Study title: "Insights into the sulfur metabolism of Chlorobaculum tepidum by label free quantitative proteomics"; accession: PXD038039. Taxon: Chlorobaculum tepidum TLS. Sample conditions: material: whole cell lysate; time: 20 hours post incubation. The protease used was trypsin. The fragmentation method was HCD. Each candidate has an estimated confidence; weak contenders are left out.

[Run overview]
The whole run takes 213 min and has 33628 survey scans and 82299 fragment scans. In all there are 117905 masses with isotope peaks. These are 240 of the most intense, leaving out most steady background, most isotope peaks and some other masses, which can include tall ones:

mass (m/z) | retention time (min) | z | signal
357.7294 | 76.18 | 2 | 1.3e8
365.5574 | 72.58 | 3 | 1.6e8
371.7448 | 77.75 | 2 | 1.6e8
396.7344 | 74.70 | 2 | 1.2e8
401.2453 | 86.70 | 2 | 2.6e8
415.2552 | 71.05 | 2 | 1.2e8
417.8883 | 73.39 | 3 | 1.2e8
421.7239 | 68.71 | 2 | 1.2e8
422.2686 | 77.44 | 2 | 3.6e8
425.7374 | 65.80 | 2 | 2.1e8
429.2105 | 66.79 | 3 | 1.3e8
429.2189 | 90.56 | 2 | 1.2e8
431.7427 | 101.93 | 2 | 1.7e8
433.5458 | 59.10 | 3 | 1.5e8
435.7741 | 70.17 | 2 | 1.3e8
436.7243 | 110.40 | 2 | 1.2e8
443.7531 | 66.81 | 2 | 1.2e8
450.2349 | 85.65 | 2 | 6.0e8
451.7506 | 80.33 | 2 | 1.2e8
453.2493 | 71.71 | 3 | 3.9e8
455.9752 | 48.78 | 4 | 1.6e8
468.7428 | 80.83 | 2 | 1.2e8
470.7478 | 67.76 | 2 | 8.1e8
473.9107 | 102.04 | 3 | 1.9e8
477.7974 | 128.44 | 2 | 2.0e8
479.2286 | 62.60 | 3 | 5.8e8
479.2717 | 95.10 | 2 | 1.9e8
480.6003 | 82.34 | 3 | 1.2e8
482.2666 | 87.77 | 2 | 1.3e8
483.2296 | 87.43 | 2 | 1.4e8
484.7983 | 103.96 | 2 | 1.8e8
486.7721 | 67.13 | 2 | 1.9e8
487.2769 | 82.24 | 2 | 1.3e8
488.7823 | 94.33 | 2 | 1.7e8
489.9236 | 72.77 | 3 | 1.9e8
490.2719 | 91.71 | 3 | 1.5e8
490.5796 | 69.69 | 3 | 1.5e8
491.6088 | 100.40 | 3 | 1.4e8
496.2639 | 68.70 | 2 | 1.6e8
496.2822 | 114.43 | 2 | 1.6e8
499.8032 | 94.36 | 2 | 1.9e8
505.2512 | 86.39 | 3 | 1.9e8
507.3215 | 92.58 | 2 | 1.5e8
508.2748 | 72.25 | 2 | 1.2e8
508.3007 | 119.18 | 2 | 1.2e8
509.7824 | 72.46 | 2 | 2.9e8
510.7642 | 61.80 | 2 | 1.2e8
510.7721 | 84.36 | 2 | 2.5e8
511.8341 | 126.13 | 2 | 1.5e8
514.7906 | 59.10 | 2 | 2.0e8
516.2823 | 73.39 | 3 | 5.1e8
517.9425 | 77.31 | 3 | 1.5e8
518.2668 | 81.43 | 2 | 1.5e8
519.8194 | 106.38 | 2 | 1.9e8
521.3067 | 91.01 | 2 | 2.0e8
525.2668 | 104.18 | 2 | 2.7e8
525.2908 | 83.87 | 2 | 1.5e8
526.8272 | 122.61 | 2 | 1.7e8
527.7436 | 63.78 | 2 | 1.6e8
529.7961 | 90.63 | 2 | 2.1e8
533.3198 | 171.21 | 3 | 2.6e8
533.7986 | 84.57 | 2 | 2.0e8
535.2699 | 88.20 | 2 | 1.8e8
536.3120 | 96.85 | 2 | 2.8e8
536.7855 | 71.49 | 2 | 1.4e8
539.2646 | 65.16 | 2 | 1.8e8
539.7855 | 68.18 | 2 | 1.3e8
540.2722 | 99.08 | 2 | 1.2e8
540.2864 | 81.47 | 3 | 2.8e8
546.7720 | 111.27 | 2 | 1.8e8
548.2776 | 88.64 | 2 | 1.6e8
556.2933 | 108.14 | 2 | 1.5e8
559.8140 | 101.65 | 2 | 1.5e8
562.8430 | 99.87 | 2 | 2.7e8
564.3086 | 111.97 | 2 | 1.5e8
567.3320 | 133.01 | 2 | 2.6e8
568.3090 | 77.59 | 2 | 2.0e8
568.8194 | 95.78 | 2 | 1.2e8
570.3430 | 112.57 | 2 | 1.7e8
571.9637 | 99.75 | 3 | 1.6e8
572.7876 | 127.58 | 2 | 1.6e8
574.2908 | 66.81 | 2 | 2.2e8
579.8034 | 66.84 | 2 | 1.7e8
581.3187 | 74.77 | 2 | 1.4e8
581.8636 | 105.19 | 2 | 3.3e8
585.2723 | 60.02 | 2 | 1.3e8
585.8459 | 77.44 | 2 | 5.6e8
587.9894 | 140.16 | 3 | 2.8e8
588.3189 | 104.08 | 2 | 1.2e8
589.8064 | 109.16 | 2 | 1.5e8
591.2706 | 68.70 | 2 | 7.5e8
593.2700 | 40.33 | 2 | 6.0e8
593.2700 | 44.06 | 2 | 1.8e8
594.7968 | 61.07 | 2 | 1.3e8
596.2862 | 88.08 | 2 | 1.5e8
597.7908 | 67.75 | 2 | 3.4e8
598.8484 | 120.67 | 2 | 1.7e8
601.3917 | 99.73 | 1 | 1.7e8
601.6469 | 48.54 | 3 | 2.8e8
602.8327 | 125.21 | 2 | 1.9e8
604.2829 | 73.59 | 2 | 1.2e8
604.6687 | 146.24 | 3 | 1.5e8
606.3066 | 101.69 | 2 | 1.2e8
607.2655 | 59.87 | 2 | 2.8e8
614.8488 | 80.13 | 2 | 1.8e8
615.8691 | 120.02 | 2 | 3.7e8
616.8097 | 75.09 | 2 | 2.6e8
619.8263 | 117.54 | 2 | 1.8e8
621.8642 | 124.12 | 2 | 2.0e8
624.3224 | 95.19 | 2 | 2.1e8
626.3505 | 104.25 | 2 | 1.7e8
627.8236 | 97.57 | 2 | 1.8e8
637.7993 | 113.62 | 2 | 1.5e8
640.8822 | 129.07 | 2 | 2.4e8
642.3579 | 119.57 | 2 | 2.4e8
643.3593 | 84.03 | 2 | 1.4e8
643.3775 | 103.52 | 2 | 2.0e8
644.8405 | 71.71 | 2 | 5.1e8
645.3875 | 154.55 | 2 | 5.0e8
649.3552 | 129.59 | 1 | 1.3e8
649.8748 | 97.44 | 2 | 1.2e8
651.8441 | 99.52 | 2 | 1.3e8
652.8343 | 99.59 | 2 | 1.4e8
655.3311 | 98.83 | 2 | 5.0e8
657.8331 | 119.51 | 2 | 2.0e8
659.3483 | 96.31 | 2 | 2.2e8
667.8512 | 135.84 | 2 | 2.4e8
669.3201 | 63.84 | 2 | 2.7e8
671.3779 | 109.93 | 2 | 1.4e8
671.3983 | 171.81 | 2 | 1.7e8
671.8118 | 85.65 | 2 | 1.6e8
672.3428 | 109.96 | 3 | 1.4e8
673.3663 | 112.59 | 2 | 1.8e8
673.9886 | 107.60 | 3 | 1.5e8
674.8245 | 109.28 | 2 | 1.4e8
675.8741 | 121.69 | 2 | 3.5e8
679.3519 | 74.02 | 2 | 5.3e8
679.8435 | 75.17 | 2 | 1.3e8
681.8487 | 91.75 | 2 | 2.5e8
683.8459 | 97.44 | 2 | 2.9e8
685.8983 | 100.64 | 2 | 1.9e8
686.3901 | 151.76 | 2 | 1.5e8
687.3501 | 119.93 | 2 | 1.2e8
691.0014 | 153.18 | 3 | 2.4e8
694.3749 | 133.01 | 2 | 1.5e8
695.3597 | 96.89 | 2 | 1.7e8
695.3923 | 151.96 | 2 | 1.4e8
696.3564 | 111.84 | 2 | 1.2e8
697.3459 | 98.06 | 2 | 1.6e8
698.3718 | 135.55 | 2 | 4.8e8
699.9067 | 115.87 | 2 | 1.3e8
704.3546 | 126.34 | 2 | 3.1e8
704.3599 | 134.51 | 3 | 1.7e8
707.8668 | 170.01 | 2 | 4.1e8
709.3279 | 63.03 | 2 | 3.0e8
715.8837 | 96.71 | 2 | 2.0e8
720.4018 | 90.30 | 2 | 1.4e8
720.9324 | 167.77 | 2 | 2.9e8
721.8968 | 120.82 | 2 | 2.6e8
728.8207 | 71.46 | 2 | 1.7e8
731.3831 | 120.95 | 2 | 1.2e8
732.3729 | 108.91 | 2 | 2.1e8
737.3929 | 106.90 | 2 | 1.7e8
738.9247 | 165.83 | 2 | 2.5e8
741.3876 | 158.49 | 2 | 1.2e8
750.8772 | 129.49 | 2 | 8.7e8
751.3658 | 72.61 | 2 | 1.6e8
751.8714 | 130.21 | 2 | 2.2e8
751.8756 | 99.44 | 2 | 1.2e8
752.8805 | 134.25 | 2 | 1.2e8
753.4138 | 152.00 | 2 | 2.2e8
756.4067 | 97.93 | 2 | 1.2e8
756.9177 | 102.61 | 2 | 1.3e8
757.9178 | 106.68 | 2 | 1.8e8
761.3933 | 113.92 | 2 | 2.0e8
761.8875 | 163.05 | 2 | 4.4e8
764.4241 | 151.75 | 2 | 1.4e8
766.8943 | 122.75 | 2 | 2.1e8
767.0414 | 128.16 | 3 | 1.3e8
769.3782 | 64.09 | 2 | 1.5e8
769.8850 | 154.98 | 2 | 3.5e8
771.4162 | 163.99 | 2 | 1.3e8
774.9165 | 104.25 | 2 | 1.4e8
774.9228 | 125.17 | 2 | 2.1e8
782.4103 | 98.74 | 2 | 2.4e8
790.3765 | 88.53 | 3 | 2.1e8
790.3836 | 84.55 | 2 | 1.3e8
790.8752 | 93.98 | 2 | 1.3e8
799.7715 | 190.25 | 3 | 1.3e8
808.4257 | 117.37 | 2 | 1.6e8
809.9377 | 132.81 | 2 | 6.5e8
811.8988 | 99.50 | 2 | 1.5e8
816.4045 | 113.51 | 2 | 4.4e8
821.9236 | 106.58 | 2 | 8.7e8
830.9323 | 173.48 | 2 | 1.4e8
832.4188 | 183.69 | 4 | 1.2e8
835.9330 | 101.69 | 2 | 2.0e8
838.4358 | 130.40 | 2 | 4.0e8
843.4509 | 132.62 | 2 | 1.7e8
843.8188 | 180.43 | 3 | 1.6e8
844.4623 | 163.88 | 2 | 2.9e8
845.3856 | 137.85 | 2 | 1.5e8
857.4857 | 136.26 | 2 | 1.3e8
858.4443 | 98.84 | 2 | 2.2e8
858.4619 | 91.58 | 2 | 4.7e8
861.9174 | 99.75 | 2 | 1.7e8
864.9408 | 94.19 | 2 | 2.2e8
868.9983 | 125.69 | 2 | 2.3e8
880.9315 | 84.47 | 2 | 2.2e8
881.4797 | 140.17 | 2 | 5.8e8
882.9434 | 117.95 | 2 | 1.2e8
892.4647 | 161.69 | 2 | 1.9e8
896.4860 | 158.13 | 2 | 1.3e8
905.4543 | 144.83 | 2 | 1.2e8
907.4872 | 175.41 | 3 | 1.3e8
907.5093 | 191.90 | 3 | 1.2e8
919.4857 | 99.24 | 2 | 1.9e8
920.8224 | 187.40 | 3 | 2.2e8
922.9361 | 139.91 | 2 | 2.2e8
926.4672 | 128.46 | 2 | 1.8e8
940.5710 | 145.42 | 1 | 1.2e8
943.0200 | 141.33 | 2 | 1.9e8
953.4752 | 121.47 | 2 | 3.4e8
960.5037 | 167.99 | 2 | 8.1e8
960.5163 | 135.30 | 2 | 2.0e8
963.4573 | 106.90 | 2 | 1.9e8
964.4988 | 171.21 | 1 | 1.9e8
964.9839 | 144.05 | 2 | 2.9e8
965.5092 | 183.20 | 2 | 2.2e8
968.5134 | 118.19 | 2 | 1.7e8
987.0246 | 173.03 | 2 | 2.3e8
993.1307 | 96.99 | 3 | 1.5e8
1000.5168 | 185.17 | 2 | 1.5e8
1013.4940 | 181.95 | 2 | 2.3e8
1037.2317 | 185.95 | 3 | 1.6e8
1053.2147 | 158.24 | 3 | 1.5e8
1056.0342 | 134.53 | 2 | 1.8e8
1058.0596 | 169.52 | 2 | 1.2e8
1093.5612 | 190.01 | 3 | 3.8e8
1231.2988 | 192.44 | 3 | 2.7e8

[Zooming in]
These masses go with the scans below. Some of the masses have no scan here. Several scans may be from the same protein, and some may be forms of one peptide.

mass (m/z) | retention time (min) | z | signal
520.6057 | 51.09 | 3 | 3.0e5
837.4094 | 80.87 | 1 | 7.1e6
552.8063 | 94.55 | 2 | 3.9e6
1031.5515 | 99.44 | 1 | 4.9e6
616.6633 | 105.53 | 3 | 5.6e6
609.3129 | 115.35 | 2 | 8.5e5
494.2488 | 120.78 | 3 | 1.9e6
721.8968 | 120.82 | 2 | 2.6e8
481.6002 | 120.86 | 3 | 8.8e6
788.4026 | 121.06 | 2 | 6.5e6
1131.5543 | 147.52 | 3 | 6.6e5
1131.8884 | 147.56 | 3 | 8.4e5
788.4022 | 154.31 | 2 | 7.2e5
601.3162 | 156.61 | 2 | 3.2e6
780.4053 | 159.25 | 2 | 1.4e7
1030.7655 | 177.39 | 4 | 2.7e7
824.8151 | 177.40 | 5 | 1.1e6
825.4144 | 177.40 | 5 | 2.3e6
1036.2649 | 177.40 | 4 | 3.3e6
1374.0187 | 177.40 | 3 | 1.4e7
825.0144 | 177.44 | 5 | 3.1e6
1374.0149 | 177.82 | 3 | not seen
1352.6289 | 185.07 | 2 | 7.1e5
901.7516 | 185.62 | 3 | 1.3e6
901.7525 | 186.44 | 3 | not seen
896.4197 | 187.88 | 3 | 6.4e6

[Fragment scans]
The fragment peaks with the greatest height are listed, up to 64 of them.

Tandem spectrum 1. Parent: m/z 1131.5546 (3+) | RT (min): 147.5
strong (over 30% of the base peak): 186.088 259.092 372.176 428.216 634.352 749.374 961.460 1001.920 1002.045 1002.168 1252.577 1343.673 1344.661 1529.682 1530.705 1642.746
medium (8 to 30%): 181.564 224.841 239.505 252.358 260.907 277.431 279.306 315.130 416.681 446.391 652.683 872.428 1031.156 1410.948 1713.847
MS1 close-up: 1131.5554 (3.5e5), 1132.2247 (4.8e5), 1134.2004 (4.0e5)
Top candidate: EELINAELIAAQGSPVDIGGYYQPDDEKTTR (probable)
From: Isocitrate dehydrogenase [NADP] (icd, Q8KFH5)
Peak labels: [(186.088, "NA internal"), (259.092, "b2"), (315.130, "NAE internal"), (372.176, "b3"), (428.216, "INAE internal"), (634.352, "y5"), (749.374, "y6"), (961.460, "y8"), (1252.577, "y10"), (1529.682, "y13")]

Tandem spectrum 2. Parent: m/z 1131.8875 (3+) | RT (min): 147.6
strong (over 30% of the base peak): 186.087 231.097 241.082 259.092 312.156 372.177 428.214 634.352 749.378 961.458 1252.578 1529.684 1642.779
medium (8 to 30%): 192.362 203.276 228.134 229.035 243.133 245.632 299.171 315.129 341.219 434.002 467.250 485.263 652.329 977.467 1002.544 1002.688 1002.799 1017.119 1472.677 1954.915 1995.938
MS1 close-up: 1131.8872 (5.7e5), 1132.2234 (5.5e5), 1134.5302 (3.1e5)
Top candidate: EELINAELIAAQGSPVDIGGYYQPDDEKTTR with an M+1 precursor (probable)
From: Isocitrate dehydrogenase [NADP] (icd, Q8KFH5)
Peak labels: [(186.087, "NA internal"), (228.134, "IN internal"), (231.097, "a2"), (241.082, "b2-H2O"), (243.133, "EL internal"), (259.092, "b2"), (299.171, "INA internal"), (312.156, "PVD internal"), (315.129, "NAE internal"), (341.219, "LIN internal"), (372.177, "b3"), (428.214, "INAE internal"), (467.250, "b4-H2O"), (485.263, "b4"), (634.352, "y5"), (652.329, "b6-H2O"), (749.378, "y6"), (961.458, "y8"), (977.467, "y17(2+)"), (1252.578, "y10"), (1472.677, "y12"), (1529.684, "y13"), (1642.779, "y14")]

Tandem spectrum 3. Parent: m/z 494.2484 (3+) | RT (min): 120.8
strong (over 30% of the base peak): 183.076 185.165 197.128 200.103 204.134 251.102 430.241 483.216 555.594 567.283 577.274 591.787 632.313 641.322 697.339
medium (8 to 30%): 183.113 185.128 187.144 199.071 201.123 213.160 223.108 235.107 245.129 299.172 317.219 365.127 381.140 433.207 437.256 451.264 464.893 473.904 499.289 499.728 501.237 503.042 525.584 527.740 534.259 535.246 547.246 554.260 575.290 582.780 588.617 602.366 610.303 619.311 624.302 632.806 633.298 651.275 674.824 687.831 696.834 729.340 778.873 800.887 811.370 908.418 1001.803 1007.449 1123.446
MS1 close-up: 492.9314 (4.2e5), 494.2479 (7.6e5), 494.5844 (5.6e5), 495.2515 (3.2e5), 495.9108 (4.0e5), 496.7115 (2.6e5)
Top candidate: AQVLADTLDQAIGK + a calcium ion in place of two protons (+37.947 Da) (site open) (possible)
From: Isocitrate dehydrogenase [NADP] (icd, Q8KFH5), if the peptide is right
Peak labels: [(183.076, "b2-NH3"), (200.103, "b2"), (204.134, "y2"), (299.172, "b3"), (317.219, "y3"), (499.289, "y5-NH3"), (499.728, "y9(2+)"), (535.246, "y10(2+)"), (582.780, "y11-H2O(2+)"), (591.787, "y11(2+)"), (632.313, "y12-H2O(2+)"), (632.806, "y12-NH3(2+)"), (641.322, "y12(2+)"), (696.834, "y13-NH3(2+)")]

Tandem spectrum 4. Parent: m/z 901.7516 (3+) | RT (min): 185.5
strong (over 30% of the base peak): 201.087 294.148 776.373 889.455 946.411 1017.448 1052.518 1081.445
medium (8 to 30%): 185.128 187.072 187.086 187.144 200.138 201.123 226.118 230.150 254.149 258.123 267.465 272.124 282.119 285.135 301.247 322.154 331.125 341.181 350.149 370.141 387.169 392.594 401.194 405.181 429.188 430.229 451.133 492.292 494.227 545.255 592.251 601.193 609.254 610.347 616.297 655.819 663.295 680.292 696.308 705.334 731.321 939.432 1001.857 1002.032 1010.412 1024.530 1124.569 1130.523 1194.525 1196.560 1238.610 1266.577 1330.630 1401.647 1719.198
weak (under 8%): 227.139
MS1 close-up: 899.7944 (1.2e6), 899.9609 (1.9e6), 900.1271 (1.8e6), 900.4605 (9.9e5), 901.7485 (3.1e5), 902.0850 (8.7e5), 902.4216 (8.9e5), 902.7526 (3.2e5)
Top candidate: GSHFYLALYWAEALASQDADAEM(+15.99)K (confident)
From: Isocitrate dehydrogenase [NADP] (icd, Q8KFH5)
Peak labels: [(185.128, "LA internal"), (187.072, "DA internal"), (201.087, "AE internal"), (230.150, "y2-CH4SO"), (258.123, "WA internal"), (272.124, "AEA internal"), (282.119, "b3"), (285.135, "HF internal"), (294.148, "y2"), (322.154, "YW-CO internal"), (331.125, "SQD internal"), (350.149, "YW internal"), (387.169, "WAE internal"), (401.194, "a4"), (405.181, "y3-H2O"), (429.188, "b4"), (430.229, "y4-CH4SO"), (494.227, "y4"), (545.255, "y5-CH4SO"), (592.251, "b5"), (609.254, "y5"), (616.297, "y6-CH4SO"), (680.292, "y6"), (705.334, "b6"), (731.321, "y7-CH4SO"), (776.373, "b7"), (889.455, "b8"), (946.411, "y9-CH4SO"), (1010.412, "y9"), (1017.448, "y10-CH4SO"), (1024.530, "a9"), (1052.518, "b9"), (1081.445, "y10"), (1194.525, "y11"), (1401.647, "y14-CH4SO")]

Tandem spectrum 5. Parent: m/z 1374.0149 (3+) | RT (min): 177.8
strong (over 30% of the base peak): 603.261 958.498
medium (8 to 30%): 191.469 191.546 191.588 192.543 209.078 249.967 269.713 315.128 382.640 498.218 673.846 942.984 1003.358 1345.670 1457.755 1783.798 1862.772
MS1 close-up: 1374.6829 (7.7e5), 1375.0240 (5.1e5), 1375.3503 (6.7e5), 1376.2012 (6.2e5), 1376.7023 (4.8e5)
Top candidate: FAGVAQALAEKEELINAELIAAQGSPVDIGGYYQPDDEK (possible)
From: Isocitrate dehydrogenase [NADP] (icd, Q8KFH5), if the peptide is right
Peak labels: [(315.128, "NAE internal"), (603.261, "y5"), (942.984, "b18(2+)"), (958.498, "b10"), (1457.755, "b14")]

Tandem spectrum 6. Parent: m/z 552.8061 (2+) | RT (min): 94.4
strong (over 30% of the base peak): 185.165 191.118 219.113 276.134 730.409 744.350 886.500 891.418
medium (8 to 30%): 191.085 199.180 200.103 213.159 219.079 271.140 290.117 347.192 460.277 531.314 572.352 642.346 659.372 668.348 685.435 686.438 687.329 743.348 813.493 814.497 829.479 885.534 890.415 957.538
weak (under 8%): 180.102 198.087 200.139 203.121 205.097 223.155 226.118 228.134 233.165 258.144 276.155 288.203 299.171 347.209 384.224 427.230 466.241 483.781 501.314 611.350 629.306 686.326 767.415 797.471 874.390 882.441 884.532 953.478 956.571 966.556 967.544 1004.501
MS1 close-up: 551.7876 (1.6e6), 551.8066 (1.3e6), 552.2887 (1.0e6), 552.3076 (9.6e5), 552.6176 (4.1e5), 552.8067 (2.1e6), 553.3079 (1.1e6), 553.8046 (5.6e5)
Top candidate: FAGVAQALAEK (confident)
From: Isocitrate dehydrogenase [NADP] (icd, Q8KFH5)
Peak labels: [(191.118, "a2"), (219.113, "b2"), (228.134, "AGV internal"), (258.144, "y2-H2O"), (271.140, "AQA internal"), (276.134, "b3"), (276.155, "y2"), (299.171, "VAQ internal"), (347.192, "y3"), (384.224, "AQAL internal"), (460.277, "y4"), (531.314, "y5"), (642.346, "y6-NH3"), (659.372, "y6"), (730.409, "y7"), (829.479, "y8"), (886.500, "y9"), (957.538, "y10")]
Apparently also in the isolation window: M(+15.99)AAQIANVLR (2+, m/z 551.81): b2 219.079, y2 288.203, b3 290.117, y4 501.314, y5 572.352, y6 685.435, y7 813.493, y8 884.532

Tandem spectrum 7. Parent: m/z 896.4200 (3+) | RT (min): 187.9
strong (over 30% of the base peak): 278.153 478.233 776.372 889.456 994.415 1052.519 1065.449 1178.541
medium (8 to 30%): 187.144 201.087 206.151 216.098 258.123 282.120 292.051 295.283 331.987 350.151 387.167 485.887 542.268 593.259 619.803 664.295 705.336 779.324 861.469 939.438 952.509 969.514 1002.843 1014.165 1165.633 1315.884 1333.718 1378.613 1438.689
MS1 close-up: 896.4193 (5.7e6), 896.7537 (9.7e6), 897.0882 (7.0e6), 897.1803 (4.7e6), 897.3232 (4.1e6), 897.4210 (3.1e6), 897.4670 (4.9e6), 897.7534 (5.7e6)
Against scan 4, this peptide measures about 15.99 Da lighter. Recurring here: scan 4's b3, b6, b7, b8 and b9. Shifted by that mass: that scan's y2 to 278.153, y4 to 478.233, y5 to 593.259, y6 to 664.295, y9 to 994.415.
Top candidate: GSHFYLALYWAEALASQDADAEMK (confident)
From: Isocitrate dehydrogenase [NADP] (icd, Q8KFH5)
Peak labels: [(201.087, "AE internal"), (216.098, "SQ internal"), (258.123, "WA internal"), (278.153, "y2"), (282.120, "b3"), (350.151, "YW internal"), (387.167, "WAE internal"), (478.233, "y4"), (593.259, "y5"), (619.803, "b10(2+)"), (664.295, "y6"), (705.336, "b6"), (776.372, "b7"), (779.324, "y7"), (889.456, "b8"), (994.415, "y9"), (1052.519, "b9"), (1065.449, "y10"), (1178.541, "y11"), (1378.613, "y13"), (1438.689, "b12")]

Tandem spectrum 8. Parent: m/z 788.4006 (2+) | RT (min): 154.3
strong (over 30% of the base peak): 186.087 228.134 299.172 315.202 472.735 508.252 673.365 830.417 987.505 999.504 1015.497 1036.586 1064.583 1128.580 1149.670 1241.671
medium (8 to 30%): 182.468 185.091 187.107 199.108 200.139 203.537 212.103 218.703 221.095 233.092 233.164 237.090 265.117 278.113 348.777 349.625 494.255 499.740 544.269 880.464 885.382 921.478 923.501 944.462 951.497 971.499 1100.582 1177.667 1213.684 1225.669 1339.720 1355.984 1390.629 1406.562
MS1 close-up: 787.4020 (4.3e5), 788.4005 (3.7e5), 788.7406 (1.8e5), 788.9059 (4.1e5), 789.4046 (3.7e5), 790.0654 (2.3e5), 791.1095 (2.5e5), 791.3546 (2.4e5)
Top candidate: AM(+15.99)RPSGTLNAIINAM (probable)
From: Isocitrate dehydrogenase [NADP] (icd, Q8KFH5)
Peak labels: [(221.095, "y2"), (299.172, "LNA internal"), (472.735, "b9(2+)"), (499.740, "b10-NH3(2+)"), (508.252, "b10(2+)"), (830.417, "b8"), (880.464, "b9-CH4SO"), (944.462, "b9"), (951.497, "b10-CH4SO"), (987.505, "a10"), (1015.497, "b10"), (1064.583, "b11-CH4SO"), (1100.582, "a11"), (1128.580, "b11"), (1177.667, "b12-CH4SO"), (1241.671, "b12"), (1339.720, "y13-H2O")]

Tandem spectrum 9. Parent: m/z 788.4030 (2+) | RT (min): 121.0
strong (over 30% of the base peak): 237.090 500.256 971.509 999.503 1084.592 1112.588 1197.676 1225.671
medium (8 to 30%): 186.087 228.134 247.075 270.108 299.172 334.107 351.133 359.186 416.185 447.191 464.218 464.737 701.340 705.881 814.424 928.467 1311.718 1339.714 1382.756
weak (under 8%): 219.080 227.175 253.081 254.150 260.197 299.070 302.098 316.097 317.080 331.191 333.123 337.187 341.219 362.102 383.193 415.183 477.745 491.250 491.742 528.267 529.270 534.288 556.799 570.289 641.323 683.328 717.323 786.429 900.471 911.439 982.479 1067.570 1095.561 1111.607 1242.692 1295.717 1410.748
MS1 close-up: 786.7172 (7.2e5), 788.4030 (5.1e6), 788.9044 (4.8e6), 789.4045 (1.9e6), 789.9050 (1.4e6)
Top candidate: AMRPSGTLNAIINAM(+15.99) (confident)
From: Isocitrate dehydrogenase [NADP] (icd, Q8KFH5)
Peak labels: [(186.087, "NA internal"), (219.080, "y2-H2O"), (227.175, "II internal"), (228.134, "LN internal"), (237.090, "y2"), (299.172, "LNA internal"), (331.191, "a3"), (333.123, "y3-H2O"), (334.107, "y3-NH3"), (341.219, "IIN internal"), (351.133, "y3"), (359.186, "b3"), (447.191, "y4-NH3"), (464.218, "y4"), (464.737, "b9(2+)"), (491.250, "b10-H2O(2+)"), (491.742, "b10-NH3(2+)"), (500.256, "b10(2+)"), (556.799, "b11(2+)"), (570.289, "PSGTLN internal"), (683.328, "b7-H2O"), (701.340, "b7"), (705.881, "b14(2+)"), (786.429, "a8"), (814.424, "b8"), (900.471, "a9"), (911.439, "b9-NH3"), (928.467, "b9"), (971.509, "a10"), (982.479, "b10-NH3"), (999.503, "b10"), (1084.592, "a11"), (1095.561, "b11-NH3"), (1112.588, "b11"), (1197.676, "a12"), (1225.671, "b12"), (1311.718, "a13"), (1339.714, "b13"), (1382.756, "a14"), (1410.748, "b14")]

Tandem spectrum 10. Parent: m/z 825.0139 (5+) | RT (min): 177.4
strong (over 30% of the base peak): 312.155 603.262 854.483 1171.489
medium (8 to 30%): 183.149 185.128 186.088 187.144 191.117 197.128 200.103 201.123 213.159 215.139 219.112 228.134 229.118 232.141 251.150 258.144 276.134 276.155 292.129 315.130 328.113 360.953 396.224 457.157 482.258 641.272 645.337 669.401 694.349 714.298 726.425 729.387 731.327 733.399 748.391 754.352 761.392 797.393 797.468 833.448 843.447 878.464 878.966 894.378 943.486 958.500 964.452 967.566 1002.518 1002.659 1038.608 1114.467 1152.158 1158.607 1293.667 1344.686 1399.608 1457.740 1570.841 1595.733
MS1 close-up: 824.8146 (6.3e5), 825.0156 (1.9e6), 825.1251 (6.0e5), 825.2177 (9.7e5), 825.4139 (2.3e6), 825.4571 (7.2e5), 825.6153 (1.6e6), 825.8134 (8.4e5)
Top candidate: FAGVAQALAEKEELINAELIAAQGSPVDIGGYYQPDDEK with an M+1 precursor (likely); alternatively FAGVAQALAEKEELIN(+0.98)AELIAAQGSPVDIGGYYQPDDEK (unlikely)
The extra dalton could be deamidation or an isotope peak.
From: Isocitrate dehydrogenase [NADP] (icd, Q8KFH5)
Peak labels (first sequence): [(191.117, "a2"), (219.112, "b2"), (228.134, "AGV internal"), (258.144, "y2-H2O"), (276.134, "b3"), (276.155, "y2"), (312.155, "PVD internal"), (315.130, "NAE internal"), (328.113, "PDD internal"), (457.157, "PDDE internal"), (482.258, "PVDIG internal"), (603.262, "y5"), (645.337, "b7"), (714.298, "y6-NH3"), (729.387, "b14(2+)"), (731.327, "y6"), (878.464, "b17(2+)"), (878.966, "b17(2+)+i"), (894.378, "y7"), (958.500, "b10"), (1114.467, "y9"), (1171.489, "y10"), (1344.686, "b13"), (1399.608, "y12"), (1457.740, "b14"), (1570.841, "b15"), (1595.733, "y14")]

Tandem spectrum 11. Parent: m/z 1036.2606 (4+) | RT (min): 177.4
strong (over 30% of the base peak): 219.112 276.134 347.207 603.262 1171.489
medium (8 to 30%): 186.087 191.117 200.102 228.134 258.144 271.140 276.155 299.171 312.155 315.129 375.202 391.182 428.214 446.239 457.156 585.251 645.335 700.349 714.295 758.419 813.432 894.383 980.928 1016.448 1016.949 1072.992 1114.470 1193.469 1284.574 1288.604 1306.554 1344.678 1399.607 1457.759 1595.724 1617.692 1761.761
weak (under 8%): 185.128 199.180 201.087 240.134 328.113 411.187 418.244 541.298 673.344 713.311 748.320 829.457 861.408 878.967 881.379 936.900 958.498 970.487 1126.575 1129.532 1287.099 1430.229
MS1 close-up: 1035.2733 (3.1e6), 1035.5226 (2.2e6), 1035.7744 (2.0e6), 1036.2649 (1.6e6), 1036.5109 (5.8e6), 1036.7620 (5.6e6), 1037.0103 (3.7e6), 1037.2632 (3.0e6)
Compared with scan 6, the neutral mass is about 3037.42 Da heavier. The peaks in common include that scan's b2, b3 and y2.
Top candidate: FAGVAQALAEKEELINAELIAAQGSPVDIGGYYQPDDEK and a sodium ion in place of a proton (+21.982 Da), position not fixed by the fragments (probable)
From: Isocitrate dehydrogenase [NADP] (icd, Q8KFH5)
Peak labels: [(185.128, "AL internal"), (186.087, "NA internal"), (191.117, "a2"), (200.102, "AQ internal"), (201.087, "AE internal"), (219.112, "b2"), (228.134, "IN internal"), (258.144, "y2-H2O"), (271.140, "AQA internal"), (276.134, "b3"), (276.155, "y2"), (299.171, "VAQ internal"), (315.129, "NAE internal"), (328.113, "PDD internal"), (347.207, "a4"), (375.202, "b4"), (391.182, "y3"), (418.244, "a5"), (428.214, "INAE internal"), (446.239, "b5"), (457.156, "PDDE internal"), (585.251, "y5-H2O"), (603.262, "y5"), (645.335, "b7"), (713.311, "y6-H2O"), (714.295, "y6-NH3"), (758.419, "b8"), (829.457, "b9"), (881.379, "y16(2+)"), (894.383, "y7"), (936.900, "y17-NH3(2+)"), (958.498, "b10"), (980.928, "y18(2+)"), (1016.448, "y19(2+)"), (1016.949, "y19(2+)+i"), (1072.992, "y20(2+)"), (1114.470, "y9"), (1129.532, "y21(2+)"), (1171.489, "y10"), (1284.574, "y11"), (1344.678, "b13"), (1457.759, "b14"), (1617.692, "y14"), (1761.761, "y16")]

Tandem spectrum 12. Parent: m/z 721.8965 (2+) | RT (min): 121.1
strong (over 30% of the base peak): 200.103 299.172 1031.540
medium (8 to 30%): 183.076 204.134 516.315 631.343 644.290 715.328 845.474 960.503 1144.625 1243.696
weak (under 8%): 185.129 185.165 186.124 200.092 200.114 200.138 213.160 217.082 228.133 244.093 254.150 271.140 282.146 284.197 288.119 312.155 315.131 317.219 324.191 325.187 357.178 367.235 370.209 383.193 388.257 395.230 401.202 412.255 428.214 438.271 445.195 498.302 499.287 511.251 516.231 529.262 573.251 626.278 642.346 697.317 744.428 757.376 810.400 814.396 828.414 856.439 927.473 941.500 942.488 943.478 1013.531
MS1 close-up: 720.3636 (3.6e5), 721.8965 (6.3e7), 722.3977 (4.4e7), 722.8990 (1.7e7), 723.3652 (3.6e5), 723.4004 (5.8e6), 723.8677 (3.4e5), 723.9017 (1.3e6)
Top candidate: AQVLADTLDQAIGK (confident)
From: Isocitrate dehydrogenase [NADP] (icd, Q8KFH5)
Peak labels: [(183.076, "b2-NH3"), (185.129, "LA internal"), (185.165, "VL-CO internal"), (186.124, "y2-H2O"), (200.103, "b2"), (200.138, "QV-CO internal"), (204.134, "y2"), (213.160, "VL internal"), (217.082, "DT internal"), (228.133, "QV internal"), (244.093, "DQ internal"), (282.146, "b3-NH3"), (284.197, "VLA internal"), (288.119, "ADT internal"), (299.172, "b3"), (315.131, "DQA internal"), (317.219, "y3"), (357.178, "LDQ internal"), (370.209, "QAIG internal"), (388.257, "y4"), (395.230, "b4-NH3"), (401.202, "LADT internal"), (412.255, "b4"), (428.214, "LDQA internal"), (445.195, "DTLD internal"), (499.287, "y5-NH3"), (516.315, "y5"), (631.343, "y6"), (744.428, "y7"), (845.474, "y8"), (927.473, "b9"), (942.488, "y9-H2O"), (943.478, "y9-NH3"), (960.503, "y9"), (1013.531, "y10-H2O"), (1031.540, "y10"), (1144.625, "y11"), (1243.696, "y12")]

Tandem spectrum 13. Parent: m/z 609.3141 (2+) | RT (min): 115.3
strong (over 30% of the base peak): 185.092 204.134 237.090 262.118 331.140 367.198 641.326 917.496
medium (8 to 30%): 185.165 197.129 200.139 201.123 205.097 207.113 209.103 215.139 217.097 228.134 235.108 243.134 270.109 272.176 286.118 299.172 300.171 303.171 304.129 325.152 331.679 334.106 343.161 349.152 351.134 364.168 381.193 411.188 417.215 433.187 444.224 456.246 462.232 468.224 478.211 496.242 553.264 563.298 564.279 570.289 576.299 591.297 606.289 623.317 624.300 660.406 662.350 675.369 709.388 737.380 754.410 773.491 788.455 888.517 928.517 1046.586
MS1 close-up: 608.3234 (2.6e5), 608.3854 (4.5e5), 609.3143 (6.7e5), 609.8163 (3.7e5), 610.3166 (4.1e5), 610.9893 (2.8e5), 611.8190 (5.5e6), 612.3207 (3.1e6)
Relative to scan 9, the neutral mass is about 358.18 Da lighter. Shared peaks include that scan's y2 and y3. Moved by the same mass: that scan's b7 to 343.161 (b4 here), b8 to 456.246 (b5 here), b9 to 570.289 (b6 here), b10 to 641.326 (b7 here), b11 to 754.410 (b8 here).
Top candidate: PSGTLNAIINAM(+15.99) (confident)
From: Isocitrate dehydrogenase [NADP] (icd, Q8KFH5)
Peak labels: [(185.092, "b2"), (237.090, "y2"), (299.172, "LNA internal"), (325.152, "b4-H2O"), (334.106, "y3-NH3"), (343.161, "b4"), (351.134, "y3"), (456.246, "b5"), (553.264, "b6-NH3"), (570.289, "b6"), (623.317, "b7-H2O"), (624.300, "b7-NH3"), (641.326, "b7"), (737.380, "b8-NH3"), (754.410, "b8")]

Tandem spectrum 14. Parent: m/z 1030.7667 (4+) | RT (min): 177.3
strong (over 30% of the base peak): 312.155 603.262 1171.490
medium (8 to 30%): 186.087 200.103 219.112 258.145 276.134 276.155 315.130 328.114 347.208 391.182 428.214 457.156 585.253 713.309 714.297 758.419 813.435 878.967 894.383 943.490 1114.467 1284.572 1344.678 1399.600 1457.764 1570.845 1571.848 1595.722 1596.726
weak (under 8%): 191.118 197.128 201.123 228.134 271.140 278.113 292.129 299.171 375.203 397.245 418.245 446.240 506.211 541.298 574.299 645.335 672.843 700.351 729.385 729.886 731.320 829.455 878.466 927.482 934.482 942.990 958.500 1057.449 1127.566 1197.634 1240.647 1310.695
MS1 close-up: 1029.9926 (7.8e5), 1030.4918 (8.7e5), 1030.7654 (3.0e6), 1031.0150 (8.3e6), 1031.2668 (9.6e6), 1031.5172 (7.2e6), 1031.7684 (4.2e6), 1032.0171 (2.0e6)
Compared with scan 11, the neutral mass is about 21.98 Da lighter. Recurring here: that scan's b14, y2, y3, y5, y7, y9, y10 and y11. Moved by the same mass: scan 11's y14 to 1595.722.
Top candidate: FAGVAQALAEKEELINAELIAAQGSPVDIGGYYQPDDEK (confident)
From: Isocitrate dehydrogenase [NADP] (icd, Q8KFH5)
Peak labels: [(186.087, "NA internal"), (191.118, "a2"), (197.128, "PV internal"), (200.103, "AQ internal"), (219.112, "b2"), (228.134, "IN internal"), (258.145, "y2-H2O"), (271.140, "AQA internal"), (276.134, "b3"), (276.155, "y2"), (278.113, "GGY internal"), (292.129, "YQ internal"), (299.171, "VAQ internal"), (312.155, "PVD internal"), (315.130, "NAE internal"), (328.114, "PDD internal"), (347.208, "a4"), (375.203, "b4"), (391.182, "y3"), (418.245, "a5"), (428.214, "INAE internal"), (446.240, "b5"), (457.156, "PDDE internal"), (506.211, "y4"), (574.299, "b6"), (585.253, "y5-H2O"), (603.262, "y5"), (645.335, "b7"), (672.843, "b13(2+)"), (713.309, "y6-H2O"), (714.297, "y6-NH3"), (729.385, "b14(2+)"), (729.886, "b14(2+)+i"), (731.320, "y6"), (758.419, "b8"), (829.455, "b9"), (878.466, "b17(2+)"), (878.967, "b17(2+)+i"), (894.383, "y7"), (934.482, "b18-NH3(2+)"), (942.990, "b18(2+)"), (943.490, "b18(2+)+i"), (958.500, "b10"), (1057.449, "y8"), (1114.467, "y9"), (1171.490, "y10"), (1197.634, "b12-H2O"), (1284.572, "y11"), (1344.678, "b13"), (1399.600, "y12"), (1457.764, "b14"), (1570.845, "b15"), (1571.848, "b15+i"), (1595.722, "y14"), (1596.726, "y14+i")]

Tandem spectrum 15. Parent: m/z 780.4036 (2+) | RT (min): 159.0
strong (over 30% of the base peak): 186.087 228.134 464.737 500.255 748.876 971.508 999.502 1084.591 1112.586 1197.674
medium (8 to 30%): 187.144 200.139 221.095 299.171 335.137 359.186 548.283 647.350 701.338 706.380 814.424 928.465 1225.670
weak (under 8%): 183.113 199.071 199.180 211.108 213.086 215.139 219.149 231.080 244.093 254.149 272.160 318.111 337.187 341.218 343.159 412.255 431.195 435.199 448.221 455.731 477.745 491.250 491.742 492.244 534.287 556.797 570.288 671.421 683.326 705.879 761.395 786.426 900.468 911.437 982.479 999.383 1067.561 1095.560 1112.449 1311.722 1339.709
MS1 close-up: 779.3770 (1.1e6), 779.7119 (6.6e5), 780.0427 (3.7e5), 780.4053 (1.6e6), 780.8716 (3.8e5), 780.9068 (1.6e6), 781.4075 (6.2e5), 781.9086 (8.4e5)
Against scan 8, this peptide measures about 15.99 Da lighter. The peaks in common include that scan's y2. Moved by the same mass, divided by the ion's charge: that scan's b8 to 814.424, b9 to 928.465, b9(2+) to 464.737, b10 to 999.502, b10(2+) to 500.255.
Top candidate: AMRPSGTLNAIINAM (confident)
From: Isocitrate dehydrogenase [NADP] (icd, Q8KFH5)
Peak labels: [(186.087, "NA internal"), (187.144, "TL-CO internal"), (200.139, "LN-CO internal"), (215.139, "TL internal"), (221.095, "y2"), (228.134, "LN internal"), (254.149, "GTL-H2O internal"), (272.160, "GTL internal"), (299.171, "LNA internal"), (318.111, "y3-NH3"), (335.137, "y3"), (341.218, "IIN internal"), (343.159, "PSGT internal"), (359.186, "b3"), (412.255, "LNAI internal"), (431.195, "y4-NH3"), (448.221, "y4"), (455.731, "b9-H2O(2+)"), (464.737, "b9(2+)"), (491.250, "b10-H2O(2+)"), (491.742, "b10-NH3(2+)"), (492.244, "b10-NH3(2+)+i"), (500.255, "b10(2+)"), (548.283, "b11-NH3(2+)"), (556.797, "b11(2+)"), (570.288, "PSGTLN internal"), (683.326, "b7-H2O"), (701.338, "b7"), (705.879, "b14(2+)"), (706.380, "b14(2+)+i"), (786.426, "a8"), (814.424, "b8"), (900.468, "a9"), (911.437, "b9-NH3"), (928.465, "b9"), (971.508, "a10"), (982.479, "b10-NH3"), (999.502, "b10"), (1084.591, "a11"), (1095.560, "b11-NH3"), (1112.586, "b11"), (1197.674, "a12"), (1225.670, "b12"), (1311.722, "a13"), (1339.709, "b13")]

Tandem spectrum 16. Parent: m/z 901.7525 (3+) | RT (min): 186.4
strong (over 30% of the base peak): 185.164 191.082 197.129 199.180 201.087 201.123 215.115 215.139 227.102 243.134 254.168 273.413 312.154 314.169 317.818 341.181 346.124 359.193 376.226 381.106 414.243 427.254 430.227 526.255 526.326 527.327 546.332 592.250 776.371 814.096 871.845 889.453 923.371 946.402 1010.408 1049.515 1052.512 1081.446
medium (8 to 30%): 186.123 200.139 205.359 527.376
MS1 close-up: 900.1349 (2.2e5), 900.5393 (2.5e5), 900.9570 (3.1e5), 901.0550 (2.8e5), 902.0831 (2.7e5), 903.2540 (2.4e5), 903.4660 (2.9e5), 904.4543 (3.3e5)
The same precursor as scan 4. The peaks in common include scan 4's b5, b7, b8, b9, y9 and y10.
Top candidate: GSHFYLALYWAEALASQDADAEM(+15.99)K (probable)
From: Isocitrate dehydrogenase [NADP] (icd, Q8KFH5)
Peak labels: [(314.169, "EAL internal"), (359.193, "y3-CH4SO"), (430.227, "y4-CH4SO"), (592.250, "b5"), (776.371, "b7"), (889.453, "b8"), (923.371, "y8"), (1010.408, "y9"), (1052.512, "b9"), (1081.446, "y10")]

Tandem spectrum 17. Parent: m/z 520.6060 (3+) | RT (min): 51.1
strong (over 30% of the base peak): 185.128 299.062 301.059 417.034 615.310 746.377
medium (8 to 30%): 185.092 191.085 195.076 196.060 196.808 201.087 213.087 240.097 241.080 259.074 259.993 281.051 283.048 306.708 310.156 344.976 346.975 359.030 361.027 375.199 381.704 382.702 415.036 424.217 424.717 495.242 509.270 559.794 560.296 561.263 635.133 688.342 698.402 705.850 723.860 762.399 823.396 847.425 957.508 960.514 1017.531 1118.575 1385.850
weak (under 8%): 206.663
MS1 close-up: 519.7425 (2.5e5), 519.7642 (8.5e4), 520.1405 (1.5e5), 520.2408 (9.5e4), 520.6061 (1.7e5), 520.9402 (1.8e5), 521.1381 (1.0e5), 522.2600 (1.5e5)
Top candidate: AMRPSGTLNAIINAM (possible)
From: Isocitrate dehydrogenase [NADP] (icd, Q8KFH5), if the peptide is right
Peak labels: [(615.310, "y6-NH3"), (746.377, "y7"), (960.514, "y9"), (1017.531, "y10")]

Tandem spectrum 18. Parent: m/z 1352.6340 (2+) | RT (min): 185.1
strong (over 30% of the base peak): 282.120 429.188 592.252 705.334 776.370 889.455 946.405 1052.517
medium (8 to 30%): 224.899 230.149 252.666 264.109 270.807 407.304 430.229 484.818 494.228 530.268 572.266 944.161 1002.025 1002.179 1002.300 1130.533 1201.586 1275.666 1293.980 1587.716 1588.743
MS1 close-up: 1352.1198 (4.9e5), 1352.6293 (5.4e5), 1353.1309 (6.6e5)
Top candidate: GSHFYLALYWAEALASQDADAEM(+15.99)K with an M+1 precursor (probable)
From: Isocitrate dehydrogenase [NADP] (icd, Q8KFH5)
Peak labels: [(230.149, "y2-CH4SO"), (264.109, "b3-H2O"), (282.120, "b3"), (429.188, "b4"), (430.229, "y4-CH4SO"), (494.228, "y4"), (592.252, "b5"), (705.334, "b6"), (776.370, "b7"), (889.455, "b8"), (946.405, "y9-CH4SO"), (1052.517, "b9"), (1130.533, "y11-CH4SO")]

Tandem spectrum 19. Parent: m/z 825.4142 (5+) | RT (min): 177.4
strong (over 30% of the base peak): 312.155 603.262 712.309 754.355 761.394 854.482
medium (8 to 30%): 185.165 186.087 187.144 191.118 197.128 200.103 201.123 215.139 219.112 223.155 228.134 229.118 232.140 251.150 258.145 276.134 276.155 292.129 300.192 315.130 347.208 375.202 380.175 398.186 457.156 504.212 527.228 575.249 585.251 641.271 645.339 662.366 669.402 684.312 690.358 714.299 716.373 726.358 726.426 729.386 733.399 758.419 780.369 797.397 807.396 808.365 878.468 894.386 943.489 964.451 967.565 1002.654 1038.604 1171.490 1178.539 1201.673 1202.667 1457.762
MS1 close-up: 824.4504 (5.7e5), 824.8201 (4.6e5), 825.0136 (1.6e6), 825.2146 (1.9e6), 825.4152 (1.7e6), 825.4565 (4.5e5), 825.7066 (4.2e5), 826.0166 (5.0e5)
Top candidate: FAGVAQALAEKEELINAELIAAQGSPVDIGGYYQPDDEK with an M+3 precursor (likely); alternatively FAGVAQALAEKEELIN(+0.98)AELIAAQGSPVDIGGYYQPDDEK with an M+2 precursor (unlikely)
The extra dalton could be deamidation or an isotope peak.
From: Isocitrate dehydrogenase [NADP] (icd, Q8KFH5)
Peak labels (first sequence): [(191.118, "a2"), (219.112, "b2"), (228.134, "AGV internal"), (258.145, "y2-H2O"), (276.134, "b3"), (276.155, "y2"), (312.155, "PVD internal"), (315.130, "NAE internal"), (347.208, "a4"), (375.202, "b4"), (457.156, "PDDE internal"), (504.212, "YQPD internal"), (585.251, "y5-H2O"), (603.262, "y5"), (645.339, "b7"), (714.299, "y6-NH3"), (729.386, "b14(2+)"), (758.419, "b8"), (878.468, "b17(2+)"), (894.386, "y7"), (1171.490, "y10"), (1457.762, "b14")]

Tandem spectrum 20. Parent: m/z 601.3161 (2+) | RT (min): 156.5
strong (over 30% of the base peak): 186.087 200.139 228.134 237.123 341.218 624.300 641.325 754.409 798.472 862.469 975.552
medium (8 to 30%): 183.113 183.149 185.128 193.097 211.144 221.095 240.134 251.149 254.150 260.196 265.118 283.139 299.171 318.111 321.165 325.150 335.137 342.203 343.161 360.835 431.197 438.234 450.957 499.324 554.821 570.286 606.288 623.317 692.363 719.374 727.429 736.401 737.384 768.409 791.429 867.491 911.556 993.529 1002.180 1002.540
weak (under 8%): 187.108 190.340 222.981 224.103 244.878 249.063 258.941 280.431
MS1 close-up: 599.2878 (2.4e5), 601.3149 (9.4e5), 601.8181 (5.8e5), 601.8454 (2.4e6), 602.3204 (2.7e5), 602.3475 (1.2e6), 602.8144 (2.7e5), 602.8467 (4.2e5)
Against scan 13, this peptide measures about 16.00 Da lighter. Recurring here: scan 13's b4, b6, b7 and b8. Moved by the same mass: that scan's y2 to 221.095, y3 to 335.137.
Top candidate: PSGTLNAIINAM (confident)
From: Isocitrate dehydrogenase [NADP] (icd, Q8KFH5)
Peak labels: [(221.095, "y2"), (224.103, "b3-H2O"), (299.171, "LNA internal"), (318.111, "y3-NH3"), (325.150, "b4-H2O"), (335.137, "y3"), (341.218, "IIN internal"), (343.161, "b4"), (431.197, "y4-NH3"), (438.234, "b5-H2O"), (570.286, "b6"), (623.317, "b7-H2O"), (624.300, "b7-NH3"), (641.325, "b7"), (736.401, "b8-H2O"), (737.384, "b8-NH3"), (754.409, "b8"), (867.491, "b9")]

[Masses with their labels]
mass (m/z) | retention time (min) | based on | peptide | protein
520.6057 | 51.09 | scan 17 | AMRPSGTLNAIINAM (uncertain) | icd, if the peptide is right
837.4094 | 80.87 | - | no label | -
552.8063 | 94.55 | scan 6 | FAGVAQALAEK | icd
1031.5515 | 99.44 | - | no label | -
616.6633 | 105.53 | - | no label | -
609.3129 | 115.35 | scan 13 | PSGTLNAIINAM(+15.99) | icd
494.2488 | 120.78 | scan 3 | AQVLADTLDQAIGK with a calcium ion in place of two protons (+37.947 Da) (unlocalised) (only a guess) | icd, if the peptide is right
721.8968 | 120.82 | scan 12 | AQVLADTLDQAIGK | icd
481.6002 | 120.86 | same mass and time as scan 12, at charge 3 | AQVLADTLDQAIGK | icd
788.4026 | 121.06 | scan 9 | AMRPSGTLNAIINAM(+15.99) | icd
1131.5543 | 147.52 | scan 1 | EELINAELIAAQGSPVDIGGYYQPDDEKTTR | icd
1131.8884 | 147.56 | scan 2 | EELINAELIAAQGSPVDIGGYYQPDDEKTTR with an M+1 precursor | icd
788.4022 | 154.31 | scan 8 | AM(+15.99)RPSGTLNAIINAM | icd
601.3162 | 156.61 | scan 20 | PSGTLNAIINAM | icd
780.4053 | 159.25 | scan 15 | AMRPSGTLNAIINAM | icd
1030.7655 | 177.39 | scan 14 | FAGVAQALAEKEELINAELIAAQGSPVDIGGYYQPDDEK | icd
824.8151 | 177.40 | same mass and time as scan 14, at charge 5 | FAGVAQALAEKEELINAELIAAQGSPVDIGGYYQPDDEK | icd
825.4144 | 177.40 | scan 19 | FAGVAQALAEKEELINAELIAAQGSPVDIGGYYQPDDEK with an M+3 precursor (uncertain) | icd
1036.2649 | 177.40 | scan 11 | FAGVAQALAEKEELINAELIAAQGSPVDIGGYYQPDDEK, carrying a sodium ion in place of a proton (+21.982 Da) at an undetermined site | icd
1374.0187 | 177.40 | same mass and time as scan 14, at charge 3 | FAGVAQALAEKEELINAELIAAQGSPVDIGGYYQPDDEK | icd
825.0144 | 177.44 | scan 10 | FAGVAQALAEKEELINAELIAAQGSPVDIGGYYQPDDEK with an M+1 precursor (uncertain) | icd
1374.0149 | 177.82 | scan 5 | FAGVAQALAEKEELINAELIAAQGSPVDIGGYYQPDDEK (uncertain) | icd, if the peptide is right
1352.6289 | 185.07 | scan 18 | GSHFYLALYWAEALASQDADAEM(+15.99)K with an M+1 precursor | icd
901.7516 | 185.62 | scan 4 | GSHFYLALYWAEALASQDADAEM(+15.99)K | icd
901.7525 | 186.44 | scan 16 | GSHFYLALYWAEALASQDADAEM(+15.99)K | icd
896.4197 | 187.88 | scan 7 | GSHFYLALYWAEALASQDADAEMK | icd

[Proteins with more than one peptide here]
- Scans 1, 2, 4, 6, 7, 8, 9, 10, 11, 12, 13, 14, 15, 16, 18, 19 and 20: 7 peptides of Isocitrate dehydrogenase [NADP] (icd, Q8KFH5). These scans cover residues 627-640, 659-682 and 685-741 of its 741 residues. Scans 3, 5 and 17 may belong here too.